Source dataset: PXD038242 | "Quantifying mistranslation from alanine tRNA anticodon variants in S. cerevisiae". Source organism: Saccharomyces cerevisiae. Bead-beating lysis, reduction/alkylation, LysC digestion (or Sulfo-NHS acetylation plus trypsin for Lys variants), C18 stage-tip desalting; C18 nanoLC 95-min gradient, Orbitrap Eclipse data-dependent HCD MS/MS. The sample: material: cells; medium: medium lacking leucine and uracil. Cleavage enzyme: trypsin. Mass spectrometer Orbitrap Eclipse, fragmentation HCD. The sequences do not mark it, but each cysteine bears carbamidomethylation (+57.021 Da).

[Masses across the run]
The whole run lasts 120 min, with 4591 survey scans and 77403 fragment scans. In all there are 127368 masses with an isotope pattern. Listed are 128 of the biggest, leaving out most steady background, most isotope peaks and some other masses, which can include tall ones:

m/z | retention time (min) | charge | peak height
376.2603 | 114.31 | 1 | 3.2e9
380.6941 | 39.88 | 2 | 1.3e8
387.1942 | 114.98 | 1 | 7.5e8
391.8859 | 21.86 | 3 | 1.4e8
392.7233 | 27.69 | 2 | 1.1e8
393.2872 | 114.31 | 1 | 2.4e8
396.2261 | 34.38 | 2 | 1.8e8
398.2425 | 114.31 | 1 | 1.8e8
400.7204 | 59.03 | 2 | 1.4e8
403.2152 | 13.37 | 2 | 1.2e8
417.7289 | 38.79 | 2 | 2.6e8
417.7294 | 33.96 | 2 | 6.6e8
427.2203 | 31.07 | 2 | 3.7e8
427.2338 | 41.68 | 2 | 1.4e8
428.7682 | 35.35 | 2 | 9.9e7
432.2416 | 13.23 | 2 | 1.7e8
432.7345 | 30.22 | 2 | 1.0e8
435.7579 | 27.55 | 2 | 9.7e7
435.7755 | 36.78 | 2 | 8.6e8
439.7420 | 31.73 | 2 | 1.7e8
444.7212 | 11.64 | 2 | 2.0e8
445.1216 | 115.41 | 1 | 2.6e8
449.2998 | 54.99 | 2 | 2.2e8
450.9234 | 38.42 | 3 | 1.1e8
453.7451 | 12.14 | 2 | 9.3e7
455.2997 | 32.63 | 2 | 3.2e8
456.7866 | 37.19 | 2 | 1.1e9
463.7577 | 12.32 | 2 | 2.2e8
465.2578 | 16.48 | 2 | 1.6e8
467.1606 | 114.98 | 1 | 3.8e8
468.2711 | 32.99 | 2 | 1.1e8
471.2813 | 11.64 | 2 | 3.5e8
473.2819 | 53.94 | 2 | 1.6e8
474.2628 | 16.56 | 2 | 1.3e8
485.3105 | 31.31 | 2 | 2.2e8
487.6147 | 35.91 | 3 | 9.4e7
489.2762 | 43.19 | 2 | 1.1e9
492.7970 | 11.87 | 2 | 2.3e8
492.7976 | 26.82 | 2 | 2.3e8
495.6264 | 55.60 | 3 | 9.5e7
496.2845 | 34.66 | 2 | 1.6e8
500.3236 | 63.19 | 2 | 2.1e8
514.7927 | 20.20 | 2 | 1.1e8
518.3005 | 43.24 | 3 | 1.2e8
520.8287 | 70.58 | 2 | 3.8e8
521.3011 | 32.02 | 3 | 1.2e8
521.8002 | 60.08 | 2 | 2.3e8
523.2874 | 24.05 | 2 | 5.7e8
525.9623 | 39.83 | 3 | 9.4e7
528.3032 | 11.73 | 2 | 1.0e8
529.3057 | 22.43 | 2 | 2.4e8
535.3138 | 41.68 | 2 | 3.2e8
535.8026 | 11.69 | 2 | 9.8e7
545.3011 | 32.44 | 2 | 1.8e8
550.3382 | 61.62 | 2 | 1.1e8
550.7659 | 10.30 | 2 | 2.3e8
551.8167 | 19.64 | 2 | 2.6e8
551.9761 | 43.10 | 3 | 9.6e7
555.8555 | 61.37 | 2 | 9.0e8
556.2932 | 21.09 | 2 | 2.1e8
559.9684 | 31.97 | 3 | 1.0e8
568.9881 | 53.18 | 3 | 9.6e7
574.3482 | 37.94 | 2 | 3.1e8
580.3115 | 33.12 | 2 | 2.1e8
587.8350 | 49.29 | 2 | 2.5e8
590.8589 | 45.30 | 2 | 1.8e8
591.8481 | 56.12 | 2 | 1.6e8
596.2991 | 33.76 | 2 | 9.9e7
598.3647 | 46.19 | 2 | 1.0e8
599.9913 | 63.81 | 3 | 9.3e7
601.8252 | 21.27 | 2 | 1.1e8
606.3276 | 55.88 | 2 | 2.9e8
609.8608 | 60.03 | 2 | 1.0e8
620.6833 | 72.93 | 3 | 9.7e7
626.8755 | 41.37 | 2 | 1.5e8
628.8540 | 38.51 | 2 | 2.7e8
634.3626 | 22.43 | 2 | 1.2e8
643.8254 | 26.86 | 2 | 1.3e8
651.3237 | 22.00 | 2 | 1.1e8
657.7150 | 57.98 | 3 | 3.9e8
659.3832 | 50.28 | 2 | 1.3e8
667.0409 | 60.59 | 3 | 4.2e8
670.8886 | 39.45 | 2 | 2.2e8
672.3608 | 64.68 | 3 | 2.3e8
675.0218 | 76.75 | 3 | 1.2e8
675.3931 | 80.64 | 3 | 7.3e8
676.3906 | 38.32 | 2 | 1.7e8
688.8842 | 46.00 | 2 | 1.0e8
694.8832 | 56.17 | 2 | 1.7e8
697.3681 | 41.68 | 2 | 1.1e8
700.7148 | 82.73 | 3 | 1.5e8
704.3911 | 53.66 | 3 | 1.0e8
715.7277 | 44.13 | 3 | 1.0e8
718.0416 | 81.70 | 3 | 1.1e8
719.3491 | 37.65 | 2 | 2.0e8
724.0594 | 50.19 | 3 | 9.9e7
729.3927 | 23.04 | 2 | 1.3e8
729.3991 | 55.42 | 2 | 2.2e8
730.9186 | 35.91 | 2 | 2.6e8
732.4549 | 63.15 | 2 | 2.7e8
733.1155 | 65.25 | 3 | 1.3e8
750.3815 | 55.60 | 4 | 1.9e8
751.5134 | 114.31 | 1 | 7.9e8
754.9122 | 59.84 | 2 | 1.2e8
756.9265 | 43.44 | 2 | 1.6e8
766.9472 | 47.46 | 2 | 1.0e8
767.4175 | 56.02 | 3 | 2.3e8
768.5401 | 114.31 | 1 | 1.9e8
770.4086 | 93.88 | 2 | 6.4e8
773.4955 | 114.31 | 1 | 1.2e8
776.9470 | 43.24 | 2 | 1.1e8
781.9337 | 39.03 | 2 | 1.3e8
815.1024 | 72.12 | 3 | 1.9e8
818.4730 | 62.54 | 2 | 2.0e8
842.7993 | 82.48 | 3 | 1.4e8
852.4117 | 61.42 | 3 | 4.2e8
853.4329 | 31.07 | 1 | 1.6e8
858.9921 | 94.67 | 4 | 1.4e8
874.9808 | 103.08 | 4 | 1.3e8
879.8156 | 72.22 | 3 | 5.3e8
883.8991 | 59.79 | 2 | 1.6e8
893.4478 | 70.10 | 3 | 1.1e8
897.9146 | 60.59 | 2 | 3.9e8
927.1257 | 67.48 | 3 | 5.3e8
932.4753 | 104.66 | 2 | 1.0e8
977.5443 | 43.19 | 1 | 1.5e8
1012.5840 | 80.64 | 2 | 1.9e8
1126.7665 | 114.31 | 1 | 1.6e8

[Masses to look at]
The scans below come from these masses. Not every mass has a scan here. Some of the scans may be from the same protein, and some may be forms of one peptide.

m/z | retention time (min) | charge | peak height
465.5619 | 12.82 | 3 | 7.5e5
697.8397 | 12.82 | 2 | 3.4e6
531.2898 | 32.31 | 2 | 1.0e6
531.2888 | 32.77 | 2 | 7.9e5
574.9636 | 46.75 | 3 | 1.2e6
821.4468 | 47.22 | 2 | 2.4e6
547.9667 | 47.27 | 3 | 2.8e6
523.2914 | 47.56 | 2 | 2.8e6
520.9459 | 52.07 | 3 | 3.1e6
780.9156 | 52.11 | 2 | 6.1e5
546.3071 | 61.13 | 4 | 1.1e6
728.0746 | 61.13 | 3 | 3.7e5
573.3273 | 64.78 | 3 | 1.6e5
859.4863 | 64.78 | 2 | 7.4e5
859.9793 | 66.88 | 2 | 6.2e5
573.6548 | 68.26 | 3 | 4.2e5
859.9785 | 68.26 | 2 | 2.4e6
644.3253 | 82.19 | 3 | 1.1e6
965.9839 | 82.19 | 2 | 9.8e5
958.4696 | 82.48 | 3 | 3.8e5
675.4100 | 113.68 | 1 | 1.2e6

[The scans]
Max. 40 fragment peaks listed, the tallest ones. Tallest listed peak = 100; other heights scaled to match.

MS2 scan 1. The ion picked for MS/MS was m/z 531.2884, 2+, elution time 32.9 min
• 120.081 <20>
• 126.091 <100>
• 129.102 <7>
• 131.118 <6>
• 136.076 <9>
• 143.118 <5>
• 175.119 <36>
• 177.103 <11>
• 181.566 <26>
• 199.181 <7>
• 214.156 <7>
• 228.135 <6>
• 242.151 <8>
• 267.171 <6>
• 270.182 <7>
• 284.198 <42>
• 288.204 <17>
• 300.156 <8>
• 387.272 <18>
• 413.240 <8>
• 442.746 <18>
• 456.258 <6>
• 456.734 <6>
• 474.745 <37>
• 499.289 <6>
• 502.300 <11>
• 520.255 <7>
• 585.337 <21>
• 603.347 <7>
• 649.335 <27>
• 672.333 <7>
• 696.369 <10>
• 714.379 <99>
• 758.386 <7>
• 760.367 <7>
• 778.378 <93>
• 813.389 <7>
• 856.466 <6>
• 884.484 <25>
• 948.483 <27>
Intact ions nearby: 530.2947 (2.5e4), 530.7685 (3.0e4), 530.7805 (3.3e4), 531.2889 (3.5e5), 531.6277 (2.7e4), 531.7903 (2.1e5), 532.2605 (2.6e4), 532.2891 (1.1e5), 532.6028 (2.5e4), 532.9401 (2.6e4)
Shortlist:
1. LK(+42.01)EM(+15.99)DVLR (prob. 99%)
From: Protein GCN20 (GCN20, P43535)
Matched peaks:
imm K(ac)-NH3: 126.091
imm K(ac): 143.118
y1: 175.119
b2-NH3: 267.171
b2: 284.198
y2: 288.204
int. K(+42.01)E: 300.156
y3: 387.272
b3: 413.240
y7-CH4SO^2: 442.746
y7^2: 474.745
prec-CH4SO^2: 499.289
y4: 502.300
y5-CH4SO: 585.337
y5: 649.335
y6-CH4SO: 714.379
y6-H2O: 760.367
y6: 778.378
y7-CH4SO: 884.484
y7: 948.483

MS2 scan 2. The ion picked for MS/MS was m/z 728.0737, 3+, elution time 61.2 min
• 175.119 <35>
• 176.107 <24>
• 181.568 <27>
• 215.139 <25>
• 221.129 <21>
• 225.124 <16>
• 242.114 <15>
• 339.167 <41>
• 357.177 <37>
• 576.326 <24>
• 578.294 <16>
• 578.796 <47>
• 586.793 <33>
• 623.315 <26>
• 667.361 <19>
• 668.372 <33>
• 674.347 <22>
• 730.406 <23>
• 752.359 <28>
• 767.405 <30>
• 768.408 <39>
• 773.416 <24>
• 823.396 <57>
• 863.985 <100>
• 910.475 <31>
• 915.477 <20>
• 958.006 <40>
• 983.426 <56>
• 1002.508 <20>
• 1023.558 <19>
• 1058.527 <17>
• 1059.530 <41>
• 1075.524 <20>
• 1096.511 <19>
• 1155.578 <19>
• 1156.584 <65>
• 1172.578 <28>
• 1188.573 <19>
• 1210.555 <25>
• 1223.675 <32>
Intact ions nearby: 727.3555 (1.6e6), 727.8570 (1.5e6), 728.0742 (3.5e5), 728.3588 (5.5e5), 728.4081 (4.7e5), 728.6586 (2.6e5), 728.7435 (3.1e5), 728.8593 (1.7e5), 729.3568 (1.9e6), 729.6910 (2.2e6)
Shortlist:
1. ELNVPK(+42.01)HVSILHVEQELR (prob. 99%)
From: Protein GCN20 (GCN20, P43535)
Matched peaks:
y1: 175.119
a2: 215.139
b2-H2O: 225.124
b3-H2O: 339.167
b3: 357.177
y5: 674.347
y12^2: 730.406
y6: 773.416
y14^2: 863.985
y7: 910.475
y8: 1023.558
y10: 1223.675

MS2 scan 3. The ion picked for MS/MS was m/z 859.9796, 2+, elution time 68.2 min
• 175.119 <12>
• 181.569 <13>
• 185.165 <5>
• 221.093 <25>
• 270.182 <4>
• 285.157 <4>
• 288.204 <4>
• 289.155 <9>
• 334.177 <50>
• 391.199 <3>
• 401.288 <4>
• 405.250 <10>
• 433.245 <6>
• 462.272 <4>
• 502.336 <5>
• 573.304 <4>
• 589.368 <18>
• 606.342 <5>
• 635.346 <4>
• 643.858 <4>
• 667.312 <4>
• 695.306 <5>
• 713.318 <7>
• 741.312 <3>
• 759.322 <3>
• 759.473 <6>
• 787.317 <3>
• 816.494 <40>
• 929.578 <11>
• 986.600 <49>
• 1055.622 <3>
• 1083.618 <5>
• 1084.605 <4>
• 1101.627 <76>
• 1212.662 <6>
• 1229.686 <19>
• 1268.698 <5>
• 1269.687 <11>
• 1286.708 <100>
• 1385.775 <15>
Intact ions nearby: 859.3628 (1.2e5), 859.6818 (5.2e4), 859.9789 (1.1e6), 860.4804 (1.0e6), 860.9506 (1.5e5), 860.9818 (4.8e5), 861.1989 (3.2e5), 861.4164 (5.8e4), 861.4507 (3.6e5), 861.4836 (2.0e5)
Shortlist:
1. YGLVGQNGIGK(+43.01)STLLR (prob. 85%)
From: Protein GCN20 (GCN20, P43535)
Matched peaks:
y1: 175.119
b2: 221.093
int. GLV: 270.182
int. VGQ: 285.157
y2: 288.204
b3: 334.177
y3: 401.288
a4: 405.250
b4: 433.245
y4: 502.336
y5: 589.368
y11-H2O^2: 606.342
y12-NH3^2: 635.346
y12^2: 643.858
y10-H2O: 1083.618
y10-NH3: 1084.605
y10: 1101.627
y11-NH3: 1212.662
y11: 1229.686
y12-H2O: 1268.698
y12-NH3: 1269.687
y12: 1286.708
y13: 1385.775

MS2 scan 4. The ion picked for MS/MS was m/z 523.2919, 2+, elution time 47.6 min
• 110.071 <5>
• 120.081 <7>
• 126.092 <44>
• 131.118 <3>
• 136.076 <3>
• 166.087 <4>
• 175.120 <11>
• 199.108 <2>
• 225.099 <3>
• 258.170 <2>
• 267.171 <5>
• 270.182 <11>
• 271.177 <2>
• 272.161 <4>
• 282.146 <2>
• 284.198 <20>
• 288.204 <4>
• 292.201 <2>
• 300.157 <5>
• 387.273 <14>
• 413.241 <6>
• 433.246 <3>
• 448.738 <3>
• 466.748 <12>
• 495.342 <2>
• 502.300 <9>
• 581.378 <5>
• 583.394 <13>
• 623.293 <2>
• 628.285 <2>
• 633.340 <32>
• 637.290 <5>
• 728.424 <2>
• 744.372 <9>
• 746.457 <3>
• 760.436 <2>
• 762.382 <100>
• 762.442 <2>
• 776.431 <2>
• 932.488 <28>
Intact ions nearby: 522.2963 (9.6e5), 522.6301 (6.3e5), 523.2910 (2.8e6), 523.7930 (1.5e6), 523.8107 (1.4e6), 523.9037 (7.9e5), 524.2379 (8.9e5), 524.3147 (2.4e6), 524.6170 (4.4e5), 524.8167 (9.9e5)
Against scan 1, the neutral mass is about 15.99 Da lighter. Shared peaks include scan 1's b2, b3, y1, y2, y3 and y4. Shifted by that mass, divided by the ion's charge: scan 1's y5 to 633.340, y6 to 762.382, y7 to 932.488, y7^2 to 466.748.
Shortlist:
1. LK(+42.01)EMDVLR (prob. 99%)
From: Protein GCN20 (GCN20, P43535)
Matched peaks:
imm K(ac)-NH3: 126.092
y1: 175.120
b2-NH3: 267.171
y2-NH3: 271.177
int. K(+42.01)E-CO: 272.161
int. K(+42.01)E-H2O: 282.146
b2: 284.198
y2: 288.204
int. K(+42.01)E: 300.157
y3: 387.273
b3: 413.241
y7^2: 466.748
y4: 502.300
y5: 633.340
y6-H2O: 744.372
y6: 762.382
y7: 932.488

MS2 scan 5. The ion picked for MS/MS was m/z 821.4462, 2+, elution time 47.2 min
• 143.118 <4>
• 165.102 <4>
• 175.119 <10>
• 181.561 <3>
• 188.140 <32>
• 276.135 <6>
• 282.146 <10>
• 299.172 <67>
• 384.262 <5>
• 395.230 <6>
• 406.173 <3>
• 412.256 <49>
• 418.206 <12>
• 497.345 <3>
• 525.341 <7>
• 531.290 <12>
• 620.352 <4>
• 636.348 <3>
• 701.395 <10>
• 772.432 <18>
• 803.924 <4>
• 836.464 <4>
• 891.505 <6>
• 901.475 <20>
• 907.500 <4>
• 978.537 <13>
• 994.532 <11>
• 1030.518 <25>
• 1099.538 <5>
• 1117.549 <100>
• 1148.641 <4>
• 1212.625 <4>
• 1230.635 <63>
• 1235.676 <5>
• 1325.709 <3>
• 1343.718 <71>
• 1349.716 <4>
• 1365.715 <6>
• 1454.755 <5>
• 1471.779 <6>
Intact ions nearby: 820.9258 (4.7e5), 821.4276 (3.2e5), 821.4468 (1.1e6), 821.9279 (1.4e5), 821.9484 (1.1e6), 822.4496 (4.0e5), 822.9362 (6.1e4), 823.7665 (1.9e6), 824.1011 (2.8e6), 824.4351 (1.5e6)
Shortlist:
1. K(+42.01)QLLSEEAK(+42.01)INER (prob. 90%)
From: Protein GCN20 (GCN20, P43535)
Matched peaks:
a1: 143.118
y1: 175.119
b2-NH3: 282.146
b2: 299.172
a3: 384.262
b3-NH3: 395.230
b3: 412.256
y3: 418.206
a4: 497.345
b4: 525.341
y4: 531.290
y5: 701.395
y6: 772.432
y7: 901.475
y8: 1030.518
y9-H2O: 1099.538
y9: 1117.549
y10-H2O: 1212.625
y10: 1230.635
y11-H2O: 1325.709
y11: 1343.718
y12-NH3: 1454.755
y12: 1471.779

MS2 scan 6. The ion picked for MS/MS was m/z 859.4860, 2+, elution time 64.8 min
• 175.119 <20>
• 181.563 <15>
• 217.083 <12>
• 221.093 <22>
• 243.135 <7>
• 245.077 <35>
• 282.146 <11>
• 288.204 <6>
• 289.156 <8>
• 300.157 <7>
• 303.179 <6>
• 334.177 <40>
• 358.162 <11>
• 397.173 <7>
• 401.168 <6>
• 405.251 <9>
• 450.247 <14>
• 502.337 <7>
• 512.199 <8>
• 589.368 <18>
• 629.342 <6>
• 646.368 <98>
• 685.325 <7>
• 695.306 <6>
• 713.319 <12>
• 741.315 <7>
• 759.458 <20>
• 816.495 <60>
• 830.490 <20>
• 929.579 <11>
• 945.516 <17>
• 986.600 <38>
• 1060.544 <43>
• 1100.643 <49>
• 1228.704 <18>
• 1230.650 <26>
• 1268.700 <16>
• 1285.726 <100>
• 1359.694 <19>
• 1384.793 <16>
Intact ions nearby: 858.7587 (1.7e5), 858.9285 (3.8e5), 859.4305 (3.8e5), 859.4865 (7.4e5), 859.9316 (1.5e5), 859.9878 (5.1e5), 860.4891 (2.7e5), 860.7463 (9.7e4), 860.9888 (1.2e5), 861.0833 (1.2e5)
Against scan 3, this peptide measures about 0.99 Da lighter. Recurring here: that scan's b2, b3, y1, y2, y4 and y5. Shifted by that mass: that scan's y10 to 1100.643, y11 to 1228.704, y12 to 1285.726, y13 to 1384.793.
Shortlist:
1. YGLVGQNGIGK(+42.01)STLLR (prob. 99%)
From: Protein GCN20 (GCN20, P43535)
Matched peaks:
y1: 175.119
b2: 221.093
y2: 288.204
b3: 334.177
y4: 502.337
y5: 589.368
y7: 816.495
y8: 929.579
y9: 986.600
y10: 1100.643
y11: 1228.704
y12-NH3: 1268.700
y12: 1285.726
y13: 1384.793

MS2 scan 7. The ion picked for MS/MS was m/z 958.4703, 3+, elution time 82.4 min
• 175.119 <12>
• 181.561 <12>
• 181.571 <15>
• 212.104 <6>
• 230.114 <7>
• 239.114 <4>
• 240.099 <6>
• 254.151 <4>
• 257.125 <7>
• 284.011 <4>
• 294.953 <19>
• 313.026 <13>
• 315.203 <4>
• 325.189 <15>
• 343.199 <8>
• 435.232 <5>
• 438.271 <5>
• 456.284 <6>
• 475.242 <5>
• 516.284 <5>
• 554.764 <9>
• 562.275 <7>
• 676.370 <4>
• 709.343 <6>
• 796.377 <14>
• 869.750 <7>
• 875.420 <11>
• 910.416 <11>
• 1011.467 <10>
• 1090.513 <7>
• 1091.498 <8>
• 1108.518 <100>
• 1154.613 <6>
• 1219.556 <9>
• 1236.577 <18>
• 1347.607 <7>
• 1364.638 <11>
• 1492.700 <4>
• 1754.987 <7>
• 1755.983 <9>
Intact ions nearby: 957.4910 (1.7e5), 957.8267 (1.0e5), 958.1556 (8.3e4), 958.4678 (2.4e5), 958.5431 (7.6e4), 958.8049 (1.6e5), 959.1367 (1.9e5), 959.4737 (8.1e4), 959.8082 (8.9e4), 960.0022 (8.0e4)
Shortlist:
1. AASILYGLGFSTEAQQQPTNSFSGGWR (prob. 99%)
From: Protein GCN20 (GCN20, P43535)
Matched peaks:
y1: 175.119
b3-H2O: 212.104
b3: 230.114
int. QQ: 257.125
a4: 315.203
b4-H2O: 325.189
b4: 343.199
b5-H2O: 438.271
b5: 456.284
y4: 475.242
y10^2: 554.764
y5: 562.275
b7: 676.370
y6: 709.343
y7: 796.377
y8: 910.416
y9: 1011.467
y10-H2O: 1090.513
y10-NH3: 1091.498
y10: 1108.518
y11-NH3: 1219.556
y11: 1236.577
y12-NH3: 1347.607
y12: 1364.638
y13: 1492.700

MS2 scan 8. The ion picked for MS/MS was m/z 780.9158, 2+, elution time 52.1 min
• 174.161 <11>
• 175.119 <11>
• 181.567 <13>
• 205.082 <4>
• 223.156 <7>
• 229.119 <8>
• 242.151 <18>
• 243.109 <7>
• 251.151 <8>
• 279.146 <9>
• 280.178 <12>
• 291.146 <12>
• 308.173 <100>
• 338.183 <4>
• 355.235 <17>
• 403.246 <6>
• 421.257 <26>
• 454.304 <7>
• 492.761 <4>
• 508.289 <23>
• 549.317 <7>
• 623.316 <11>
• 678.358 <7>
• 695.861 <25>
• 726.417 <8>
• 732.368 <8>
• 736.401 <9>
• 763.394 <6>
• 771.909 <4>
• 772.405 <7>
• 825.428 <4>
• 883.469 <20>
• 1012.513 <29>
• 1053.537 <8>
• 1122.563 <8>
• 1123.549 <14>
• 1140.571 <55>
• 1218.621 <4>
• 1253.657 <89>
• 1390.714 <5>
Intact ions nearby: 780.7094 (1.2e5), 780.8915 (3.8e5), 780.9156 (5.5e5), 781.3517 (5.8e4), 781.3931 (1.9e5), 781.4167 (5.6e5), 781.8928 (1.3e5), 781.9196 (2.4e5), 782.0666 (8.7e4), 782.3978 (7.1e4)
Shortlist:
1. K(+42.01)HLQEFIDK(+42.01)YR (prob. 90%)
From: Protein GCN20 (GCN20, P43535)
Matched peaks:
y1: 175.119
int. HL-CO: 223.156
int. ID: 229.119
int. LQ: 242.151
int. HL: 251.151
a2: 280.178
b2-NH3: 291.146
b2: 308.173
y2: 338.183
b3-H2O: 403.246
b3: 421.257
y3: 508.289
b4: 549.317
y4: 623.316
b5: 678.358
y10^2: 695.861
y5: 736.401
prec-H2O^2: 771.909
prec-NH3^2: 772.405
b6: 825.428
y6: 883.469
y7: 1012.513
b8: 1053.537
y8-H2O: 1122.563
y8-NH3: 1123.549
y8: 1140.571
y9: 1253.657
y10: 1390.714

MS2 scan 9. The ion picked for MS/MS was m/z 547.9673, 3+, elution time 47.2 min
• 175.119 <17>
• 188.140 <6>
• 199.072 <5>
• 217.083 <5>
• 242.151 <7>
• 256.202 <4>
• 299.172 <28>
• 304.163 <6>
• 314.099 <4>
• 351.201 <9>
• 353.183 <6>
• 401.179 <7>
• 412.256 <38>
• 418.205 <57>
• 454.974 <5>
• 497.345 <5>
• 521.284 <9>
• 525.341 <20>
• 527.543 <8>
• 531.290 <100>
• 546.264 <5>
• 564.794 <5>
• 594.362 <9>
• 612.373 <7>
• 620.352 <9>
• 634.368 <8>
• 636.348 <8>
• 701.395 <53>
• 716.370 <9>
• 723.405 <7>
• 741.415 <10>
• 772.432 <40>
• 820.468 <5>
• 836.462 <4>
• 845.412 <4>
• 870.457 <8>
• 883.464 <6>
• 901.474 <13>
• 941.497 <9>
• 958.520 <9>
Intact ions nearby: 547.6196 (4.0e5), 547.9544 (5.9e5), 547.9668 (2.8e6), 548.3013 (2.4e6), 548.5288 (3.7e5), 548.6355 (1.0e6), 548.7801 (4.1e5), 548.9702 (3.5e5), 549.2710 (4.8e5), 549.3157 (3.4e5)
The same neutral mass as scan 5, in a different charge state and at about the same time. The peaks in common include that scan's b3, b4, y1, y3, y4, y5, y6 and y7.
Shortlist:
1. K(+42.01)QLLSEEAK(+42.01)INER (prob. 90%)
From: Protein GCN20 (GCN20, P43535)
Matched peaks:
y1: 175.119
int. SE-H2O: 199.072
int. SE: 217.083
int. QL: 242.151
b2: 299.172
y2: 304.163
y5^2: 351.201
y3-NH3: 401.179
b3: 412.256
y3: 418.205
a4: 497.345
b4: 525.341
y4: 531.290
b5-H2O: 594.362
b5: 612.373
y5: 701.395
b6-H2O: 723.405
b6: 741.415
y6: 772.432
b7: 870.457
y7-H2O: 883.464
y7: 901.474
b8: 941.497

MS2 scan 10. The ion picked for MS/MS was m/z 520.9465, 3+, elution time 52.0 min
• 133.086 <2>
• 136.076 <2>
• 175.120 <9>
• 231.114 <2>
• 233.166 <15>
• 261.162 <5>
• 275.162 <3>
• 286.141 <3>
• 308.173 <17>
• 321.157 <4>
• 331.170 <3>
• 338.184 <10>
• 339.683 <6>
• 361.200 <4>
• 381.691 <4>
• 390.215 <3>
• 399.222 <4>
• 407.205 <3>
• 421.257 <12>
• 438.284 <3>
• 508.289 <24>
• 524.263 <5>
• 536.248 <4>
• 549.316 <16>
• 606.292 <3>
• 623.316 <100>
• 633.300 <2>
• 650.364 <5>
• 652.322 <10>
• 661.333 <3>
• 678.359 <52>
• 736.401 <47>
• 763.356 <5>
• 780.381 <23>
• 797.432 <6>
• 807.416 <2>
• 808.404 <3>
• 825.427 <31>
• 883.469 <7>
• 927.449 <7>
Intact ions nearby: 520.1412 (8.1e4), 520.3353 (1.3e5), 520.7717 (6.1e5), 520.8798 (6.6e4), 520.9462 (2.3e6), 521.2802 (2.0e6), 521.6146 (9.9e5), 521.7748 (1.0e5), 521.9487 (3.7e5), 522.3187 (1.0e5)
The same neutral mass as scan 8, in a different charge state and at about the same time. The peaks in common include scan 8's b5, b6, y1, y2, y3, y4, y5 and y6.
Shortlist:
1. K(+42.01)HLQEFIDK(+42.01)YR (prob. 90%)
From: Protein GCN20 (GCN20, P43535)
Matched peaks:
imm Y: 136.076
y1: 175.120
int. FI-CO: 233.166
int. FI: 261.162
b4^2: 275.162
int. DK(+42.01): 286.141
b2: 308.173
y2-NH3: 321.157
b5-NH3^2: 331.170
y2: 338.184
b5^2: 339.683
int. IDK(+42.01): 399.222
b3: 421.257
y3: 508.289
b4: 549.316
y4-NH3: 606.292
y4: 623.316
a5: 650.364
b5-NH3: 661.333
b5: 678.359
y5: 736.401
a6: 797.432
b6-H2O: 807.416
b6-NH3: 808.404
b6: 825.427
y6: 883.469

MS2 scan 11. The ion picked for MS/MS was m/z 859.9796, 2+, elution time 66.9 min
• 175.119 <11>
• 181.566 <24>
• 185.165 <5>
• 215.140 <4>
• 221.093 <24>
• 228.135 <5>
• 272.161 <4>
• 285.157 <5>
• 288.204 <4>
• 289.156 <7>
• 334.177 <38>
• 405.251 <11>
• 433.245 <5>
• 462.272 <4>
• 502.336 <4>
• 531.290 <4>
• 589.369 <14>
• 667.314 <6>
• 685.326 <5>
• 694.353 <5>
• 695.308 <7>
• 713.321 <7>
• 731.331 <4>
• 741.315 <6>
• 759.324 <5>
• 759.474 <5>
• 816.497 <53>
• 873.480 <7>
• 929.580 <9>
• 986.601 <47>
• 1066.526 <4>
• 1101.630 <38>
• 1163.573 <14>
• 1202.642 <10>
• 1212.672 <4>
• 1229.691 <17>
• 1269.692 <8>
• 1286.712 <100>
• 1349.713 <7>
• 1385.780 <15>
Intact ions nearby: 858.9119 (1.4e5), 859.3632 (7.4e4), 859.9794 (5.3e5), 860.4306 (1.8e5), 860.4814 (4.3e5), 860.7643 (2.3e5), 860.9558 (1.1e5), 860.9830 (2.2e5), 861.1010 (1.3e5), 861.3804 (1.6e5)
The same precursor as scan 3. Recurring here: that scan's y1, y2, y4, y5, y10, y11, y12 and y13.
Shortlist:
1. YGLVGQNGIGK(+43.01)STLLR (prob. 85%)
From: Protein GCN20 (GCN20, P43535)
Matched peaks:
y1: 175.119
int. TL: 215.140
b2: 221.093
int. GIG: 228.135
int. VGQ: 285.157
y2: 288.204
b3: 334.177
a4: 405.251
b4: 433.245
y4: 502.336
y5: 589.369
y10: 1101.630
y11-NH3: 1212.672
y11: 1229.691
y12-NH3: 1269.692
y12: 1286.712
y13: 1385.780

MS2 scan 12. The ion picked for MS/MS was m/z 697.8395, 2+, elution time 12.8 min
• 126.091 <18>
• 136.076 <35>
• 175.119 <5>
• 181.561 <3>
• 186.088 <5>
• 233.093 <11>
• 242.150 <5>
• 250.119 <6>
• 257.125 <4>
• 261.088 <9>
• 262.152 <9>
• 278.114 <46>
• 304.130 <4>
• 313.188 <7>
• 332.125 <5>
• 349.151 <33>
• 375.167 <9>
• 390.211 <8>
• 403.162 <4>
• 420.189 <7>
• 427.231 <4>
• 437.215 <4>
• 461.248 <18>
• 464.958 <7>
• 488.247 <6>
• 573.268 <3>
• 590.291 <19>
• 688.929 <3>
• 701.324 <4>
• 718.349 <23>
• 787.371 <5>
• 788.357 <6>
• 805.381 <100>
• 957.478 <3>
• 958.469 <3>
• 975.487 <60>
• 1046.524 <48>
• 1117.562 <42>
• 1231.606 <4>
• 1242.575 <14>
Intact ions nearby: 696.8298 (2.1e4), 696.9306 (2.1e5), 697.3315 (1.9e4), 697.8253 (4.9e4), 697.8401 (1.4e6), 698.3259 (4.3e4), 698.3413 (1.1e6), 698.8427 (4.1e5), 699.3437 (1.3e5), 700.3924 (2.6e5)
Shortlist:
1. YNAAK(+42.01)SQEAQSR (prob. 99%)
From: Protein GCN20 (GCN20, P43535)
Matched peaks:
imm K(ac)-NH3: 126.091
imm Y: 136.076
y1: 175.119
int. NA: 186.088
int. AK(+42.01): 242.150
a2: 250.119
int. NAA: 257.125
b2-NH3: 261.088
y2: 262.152
b2: 278.114
int. AAK(+42.01): 313.188
b3-NH3: 332.125
b3: 349.151
y3: 390.211
b4-NH3: 403.162
b4: 420.189
int. NAAK(+42.01): 427.231
y4: 461.248
y8^2: 488.247
b5-NH3: 573.268
b5: 590.291
y6-NH3: 701.324
y6: 718.349
b7-H2O: 787.371
b7-NH3: 788.357
b7: 805.381
y8-H2O: 957.478
y8-NH3: 958.469
y8: 975.487
y9: 1046.524
y10: 1117.562
y11: 1231.606

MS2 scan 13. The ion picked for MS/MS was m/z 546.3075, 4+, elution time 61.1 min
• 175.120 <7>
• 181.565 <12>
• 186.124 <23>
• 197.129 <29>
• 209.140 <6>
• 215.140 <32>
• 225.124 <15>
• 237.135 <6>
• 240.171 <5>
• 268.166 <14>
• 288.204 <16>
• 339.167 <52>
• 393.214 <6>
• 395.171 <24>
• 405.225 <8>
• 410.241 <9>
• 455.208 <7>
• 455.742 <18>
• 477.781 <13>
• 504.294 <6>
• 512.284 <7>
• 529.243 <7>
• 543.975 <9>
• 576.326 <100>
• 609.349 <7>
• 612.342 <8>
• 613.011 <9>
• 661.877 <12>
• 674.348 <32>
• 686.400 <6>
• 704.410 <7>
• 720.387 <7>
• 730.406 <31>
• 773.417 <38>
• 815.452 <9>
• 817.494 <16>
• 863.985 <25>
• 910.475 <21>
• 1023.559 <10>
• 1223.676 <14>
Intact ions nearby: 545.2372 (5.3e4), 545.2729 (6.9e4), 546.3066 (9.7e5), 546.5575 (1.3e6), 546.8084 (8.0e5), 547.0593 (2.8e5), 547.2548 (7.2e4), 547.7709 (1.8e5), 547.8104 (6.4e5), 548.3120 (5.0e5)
The same neutral mass as scan 2, at another charge and at about the same time. Shared peaks include that scan's y1, y5, y6, y7, y8, y10, y12^2 and y14^2.
Shortlist:
1. ELNVPK(+42.01)HVSILHVEQELR (prob. 99%)
From: Protein GCN20 (GCN20, P43535)
Matched peaks:
y1: 175.120
int. VP: 197.129
int. HV-CO: 209.140
a2: 215.140
b2-H2O: 225.124
int. HV: 237.135
int. PK(+42.01)-CO: 240.171
int. PK(+42.01): 268.166
y2: 288.204
b3-H2O: 339.167
int. PK(+42.01)H: 405.225
y7^2: 455.742
int. VPK(+42.01)H: 504.294
y8^2: 512.284
y13^3: 543.975
y14^3: 576.326
y15^3: 609.349
y10^2: 612.342
y11^2: 661.877
y5: 674.348
int. PK(+42.01)HVSI: 704.410
y12^2: 730.406
y6: 773.417
y13^2: 815.452
y14^2: 863.985
y7: 910.475
y8: 1023.559
y10: 1223.676

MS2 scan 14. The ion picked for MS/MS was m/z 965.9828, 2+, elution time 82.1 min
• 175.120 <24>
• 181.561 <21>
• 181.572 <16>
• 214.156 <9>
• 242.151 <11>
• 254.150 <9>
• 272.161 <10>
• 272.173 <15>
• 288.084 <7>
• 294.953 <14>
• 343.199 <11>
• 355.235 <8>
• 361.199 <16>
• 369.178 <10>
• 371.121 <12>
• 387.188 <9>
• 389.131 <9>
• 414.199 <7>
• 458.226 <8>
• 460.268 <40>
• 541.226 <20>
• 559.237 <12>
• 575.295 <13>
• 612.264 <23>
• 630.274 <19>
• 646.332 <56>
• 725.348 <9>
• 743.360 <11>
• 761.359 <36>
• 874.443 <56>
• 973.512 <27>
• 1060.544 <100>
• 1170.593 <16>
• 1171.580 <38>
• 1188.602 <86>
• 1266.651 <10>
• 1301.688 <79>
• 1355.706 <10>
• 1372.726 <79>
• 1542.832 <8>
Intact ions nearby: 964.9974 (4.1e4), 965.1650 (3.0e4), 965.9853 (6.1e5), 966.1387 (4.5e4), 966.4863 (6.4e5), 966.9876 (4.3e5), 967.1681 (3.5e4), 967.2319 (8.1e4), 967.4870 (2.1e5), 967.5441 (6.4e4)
Shortlist:
1. GDDTK(+42.01)ALQSVLDADVWR (prob. 99%)
From: Protein GCN20 (GCN20, P43535)
Matched peaks:
y1: 175.120
int. K(+42.01)A-CO: 214.156
int. K(+42.01)A: 242.151
int. TK(+42.01)-H2O: 254.150
int. TK(+42.01): 272.161
b3: 288.084
int. TK(+42.01)A: 343.199
int. K(+42.01)AL: 355.235
y2: 361.199
int. DTK(+42.01)-H2O: 369.178
b4-H2O: 371.121
int. DTK(+42.01): 387.188
b4: 389.131
int. DTK(+42.01)A: 458.226
y3: 460.268
b5-H2O: 541.226
b5: 559.237
y4: 575.295
b6-H2O: 612.264
b6: 630.274
y5: 646.332
b7-H2O: 725.348
b7: 743.360
y6: 761.359
y7: 874.443
y8: 973.512
y9: 1060.544
b11: 1170.593
y10-NH3: 1171.580
y10: 1188.602
y11: 1301.688
y12-NH3: 1355.706
y12: 1372.726
y13: 1542.832

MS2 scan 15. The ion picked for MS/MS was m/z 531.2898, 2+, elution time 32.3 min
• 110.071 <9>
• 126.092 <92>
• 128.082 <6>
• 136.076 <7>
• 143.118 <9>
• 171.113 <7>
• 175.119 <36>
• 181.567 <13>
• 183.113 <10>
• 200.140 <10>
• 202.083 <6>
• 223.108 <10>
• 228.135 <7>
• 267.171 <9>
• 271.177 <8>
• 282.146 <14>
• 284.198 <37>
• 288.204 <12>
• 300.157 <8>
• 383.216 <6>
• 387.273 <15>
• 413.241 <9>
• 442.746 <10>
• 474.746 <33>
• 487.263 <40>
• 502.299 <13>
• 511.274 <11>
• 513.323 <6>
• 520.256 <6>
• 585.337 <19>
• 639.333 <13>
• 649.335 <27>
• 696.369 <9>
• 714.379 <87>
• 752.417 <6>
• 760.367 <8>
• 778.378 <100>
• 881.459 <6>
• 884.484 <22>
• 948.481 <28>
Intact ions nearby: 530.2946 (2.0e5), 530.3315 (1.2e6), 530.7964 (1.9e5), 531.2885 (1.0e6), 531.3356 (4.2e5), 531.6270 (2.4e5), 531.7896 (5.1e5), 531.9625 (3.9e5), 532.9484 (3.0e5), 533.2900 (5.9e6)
The same precursor as scan 1. Shared peaks include scan 1's y1, y2, y3, y4, y5, y6, y7 and y7^2.
Shortlist:
1. LK(+42.01)EM(+15.99)DVLR (prob. 99%)
From: Protein GCN20 (GCN20, P43535)
Matched peaks:
imm K(ac)-NH3: 126.092
imm K(ac): 143.118
y1: 175.119
b2-NH3: 267.171
y2-NH3: 271.177
int. K(+42.01)E-H2O: 282.146
b2: 284.198
y2: 288.204
int. K(+42.01)E: 300.157
y3: 387.273
b3: 413.241
y7-CH4SO^2: 442.746
y7^2: 474.746
y4: 502.299
y5-CH4SO: 585.337
y5: 649.335
y6-CH4SO: 714.379
y6-H2O: 760.367
y6: 778.378
y7-CH4SO: 884.484
y7: 948.481

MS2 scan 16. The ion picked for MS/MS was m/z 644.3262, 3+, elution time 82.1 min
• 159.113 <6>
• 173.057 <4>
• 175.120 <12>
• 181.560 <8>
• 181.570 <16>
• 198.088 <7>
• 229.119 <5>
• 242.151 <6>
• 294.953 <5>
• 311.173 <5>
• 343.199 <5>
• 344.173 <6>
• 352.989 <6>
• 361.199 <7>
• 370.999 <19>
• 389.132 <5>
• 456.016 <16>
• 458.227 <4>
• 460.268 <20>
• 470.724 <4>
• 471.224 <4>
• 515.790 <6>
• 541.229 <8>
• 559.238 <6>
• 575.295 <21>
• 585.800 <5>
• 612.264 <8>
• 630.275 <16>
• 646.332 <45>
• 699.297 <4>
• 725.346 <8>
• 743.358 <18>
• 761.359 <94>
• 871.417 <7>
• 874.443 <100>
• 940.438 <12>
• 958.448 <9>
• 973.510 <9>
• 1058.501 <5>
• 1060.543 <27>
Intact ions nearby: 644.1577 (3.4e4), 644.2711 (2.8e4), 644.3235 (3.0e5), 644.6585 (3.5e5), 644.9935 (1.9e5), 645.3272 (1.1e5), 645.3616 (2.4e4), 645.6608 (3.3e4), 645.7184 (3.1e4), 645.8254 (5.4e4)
The same neutral mass as scan 14, in a different charge state and at about the same time. The peaks in common include scan 14's y2, y3, y4, y5, y6, y7, y8 and y9.
Shortlist:
1. GDDTK(+42.01)ALQSVLDADVWR (prob. 99%)
From: Protein GCN20 (GCN20, P43535)
Matched peaks:
b2: 173.057
y1: 175.120
int. LD: 229.119
int. K(+42.01)A: 242.151
int. TK(+42.01)A: 343.199
y2-NH3: 344.173
y2: 361.199
b4: 389.132
int. DTK(+42.01)A: 458.227
y3: 460.268
b9-H2O^2: 470.724
b9-H2O^2 isotope: 471.224
b5-H2O: 541.229
b5: 559.238
y4: 575.295
b11^2: 585.800
b6-H2O: 612.264
b6: 630.275
y5: 646.332
b7-H2O: 725.346
b7: 743.358
y6: 761.359
b8: 871.417
y7: 874.443
b9-H2O: 940.438
b9: 958.448
y8: 973.510
y9: 1060.543

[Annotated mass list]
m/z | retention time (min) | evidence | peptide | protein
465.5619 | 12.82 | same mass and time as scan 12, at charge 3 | YNAAK(+42.01)SQEAQSR | GCN20
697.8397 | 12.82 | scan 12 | YNAAK(+42.01)SQEAQSR | GCN20
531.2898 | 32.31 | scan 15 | LK(+42.01)EM(+15.99)DVLR | GCN20
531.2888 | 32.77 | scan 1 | LK(+42.01)EM(+15.99)DVLR | GCN20
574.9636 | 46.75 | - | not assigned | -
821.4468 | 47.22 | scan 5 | K(+42.01)QLLSEEAK(+42.01)INER | GCN20
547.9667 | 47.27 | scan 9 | K(+42.01)QLLSEEAK(+42.01)INER | GCN20
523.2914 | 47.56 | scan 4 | LK(+42.01)EMDVLR | GCN20
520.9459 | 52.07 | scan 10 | K(+42.01)HLQEFIDK(+42.01)YR | GCN20
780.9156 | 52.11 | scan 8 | K(+42.01)HLQEFIDK(+42.01)YR | GCN20
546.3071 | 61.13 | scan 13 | ELNVPK(+42.01)HVSILHVEQELR | GCN20
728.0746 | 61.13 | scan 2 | ELNVPK(+42.01)HVSILHVEQELR | GCN20
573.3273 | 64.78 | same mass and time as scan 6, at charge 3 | YGLVGQNGIGK(+42.01)STLLR | GCN20
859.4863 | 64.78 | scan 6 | YGLVGQNGIGK(+42.01)STLLR | GCN20
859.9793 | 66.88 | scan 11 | YGLVGQNGIGK(+43.01)STLLR | GCN20
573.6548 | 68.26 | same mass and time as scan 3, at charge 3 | YGLVGQNGIGK(+43.01)STLLR | GCN20
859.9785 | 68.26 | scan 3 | YGLVGQNGIGK(+43.01)STLLR | GCN20
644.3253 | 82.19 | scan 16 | GDDTK(+42.01)ALQSVLDADVWR | GCN20
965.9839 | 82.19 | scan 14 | GDDTK(+42.01)ALQSVLDADVWR | GCN20
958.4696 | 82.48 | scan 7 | AASILYGLGFSTEAQQQPTNSFSGGWR | GCN20
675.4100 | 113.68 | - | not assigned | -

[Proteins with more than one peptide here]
- Scans 1, 2, 3, 4, 5, 6, 7, 8, 9, 10, 11, 12, 13, 14, 15 and 16: 8 peptides of Protein GCN20 (GCN20, P43535). These scans cover residues 228-243, 249-304, 347-373 and 476-498 of its 752 residues.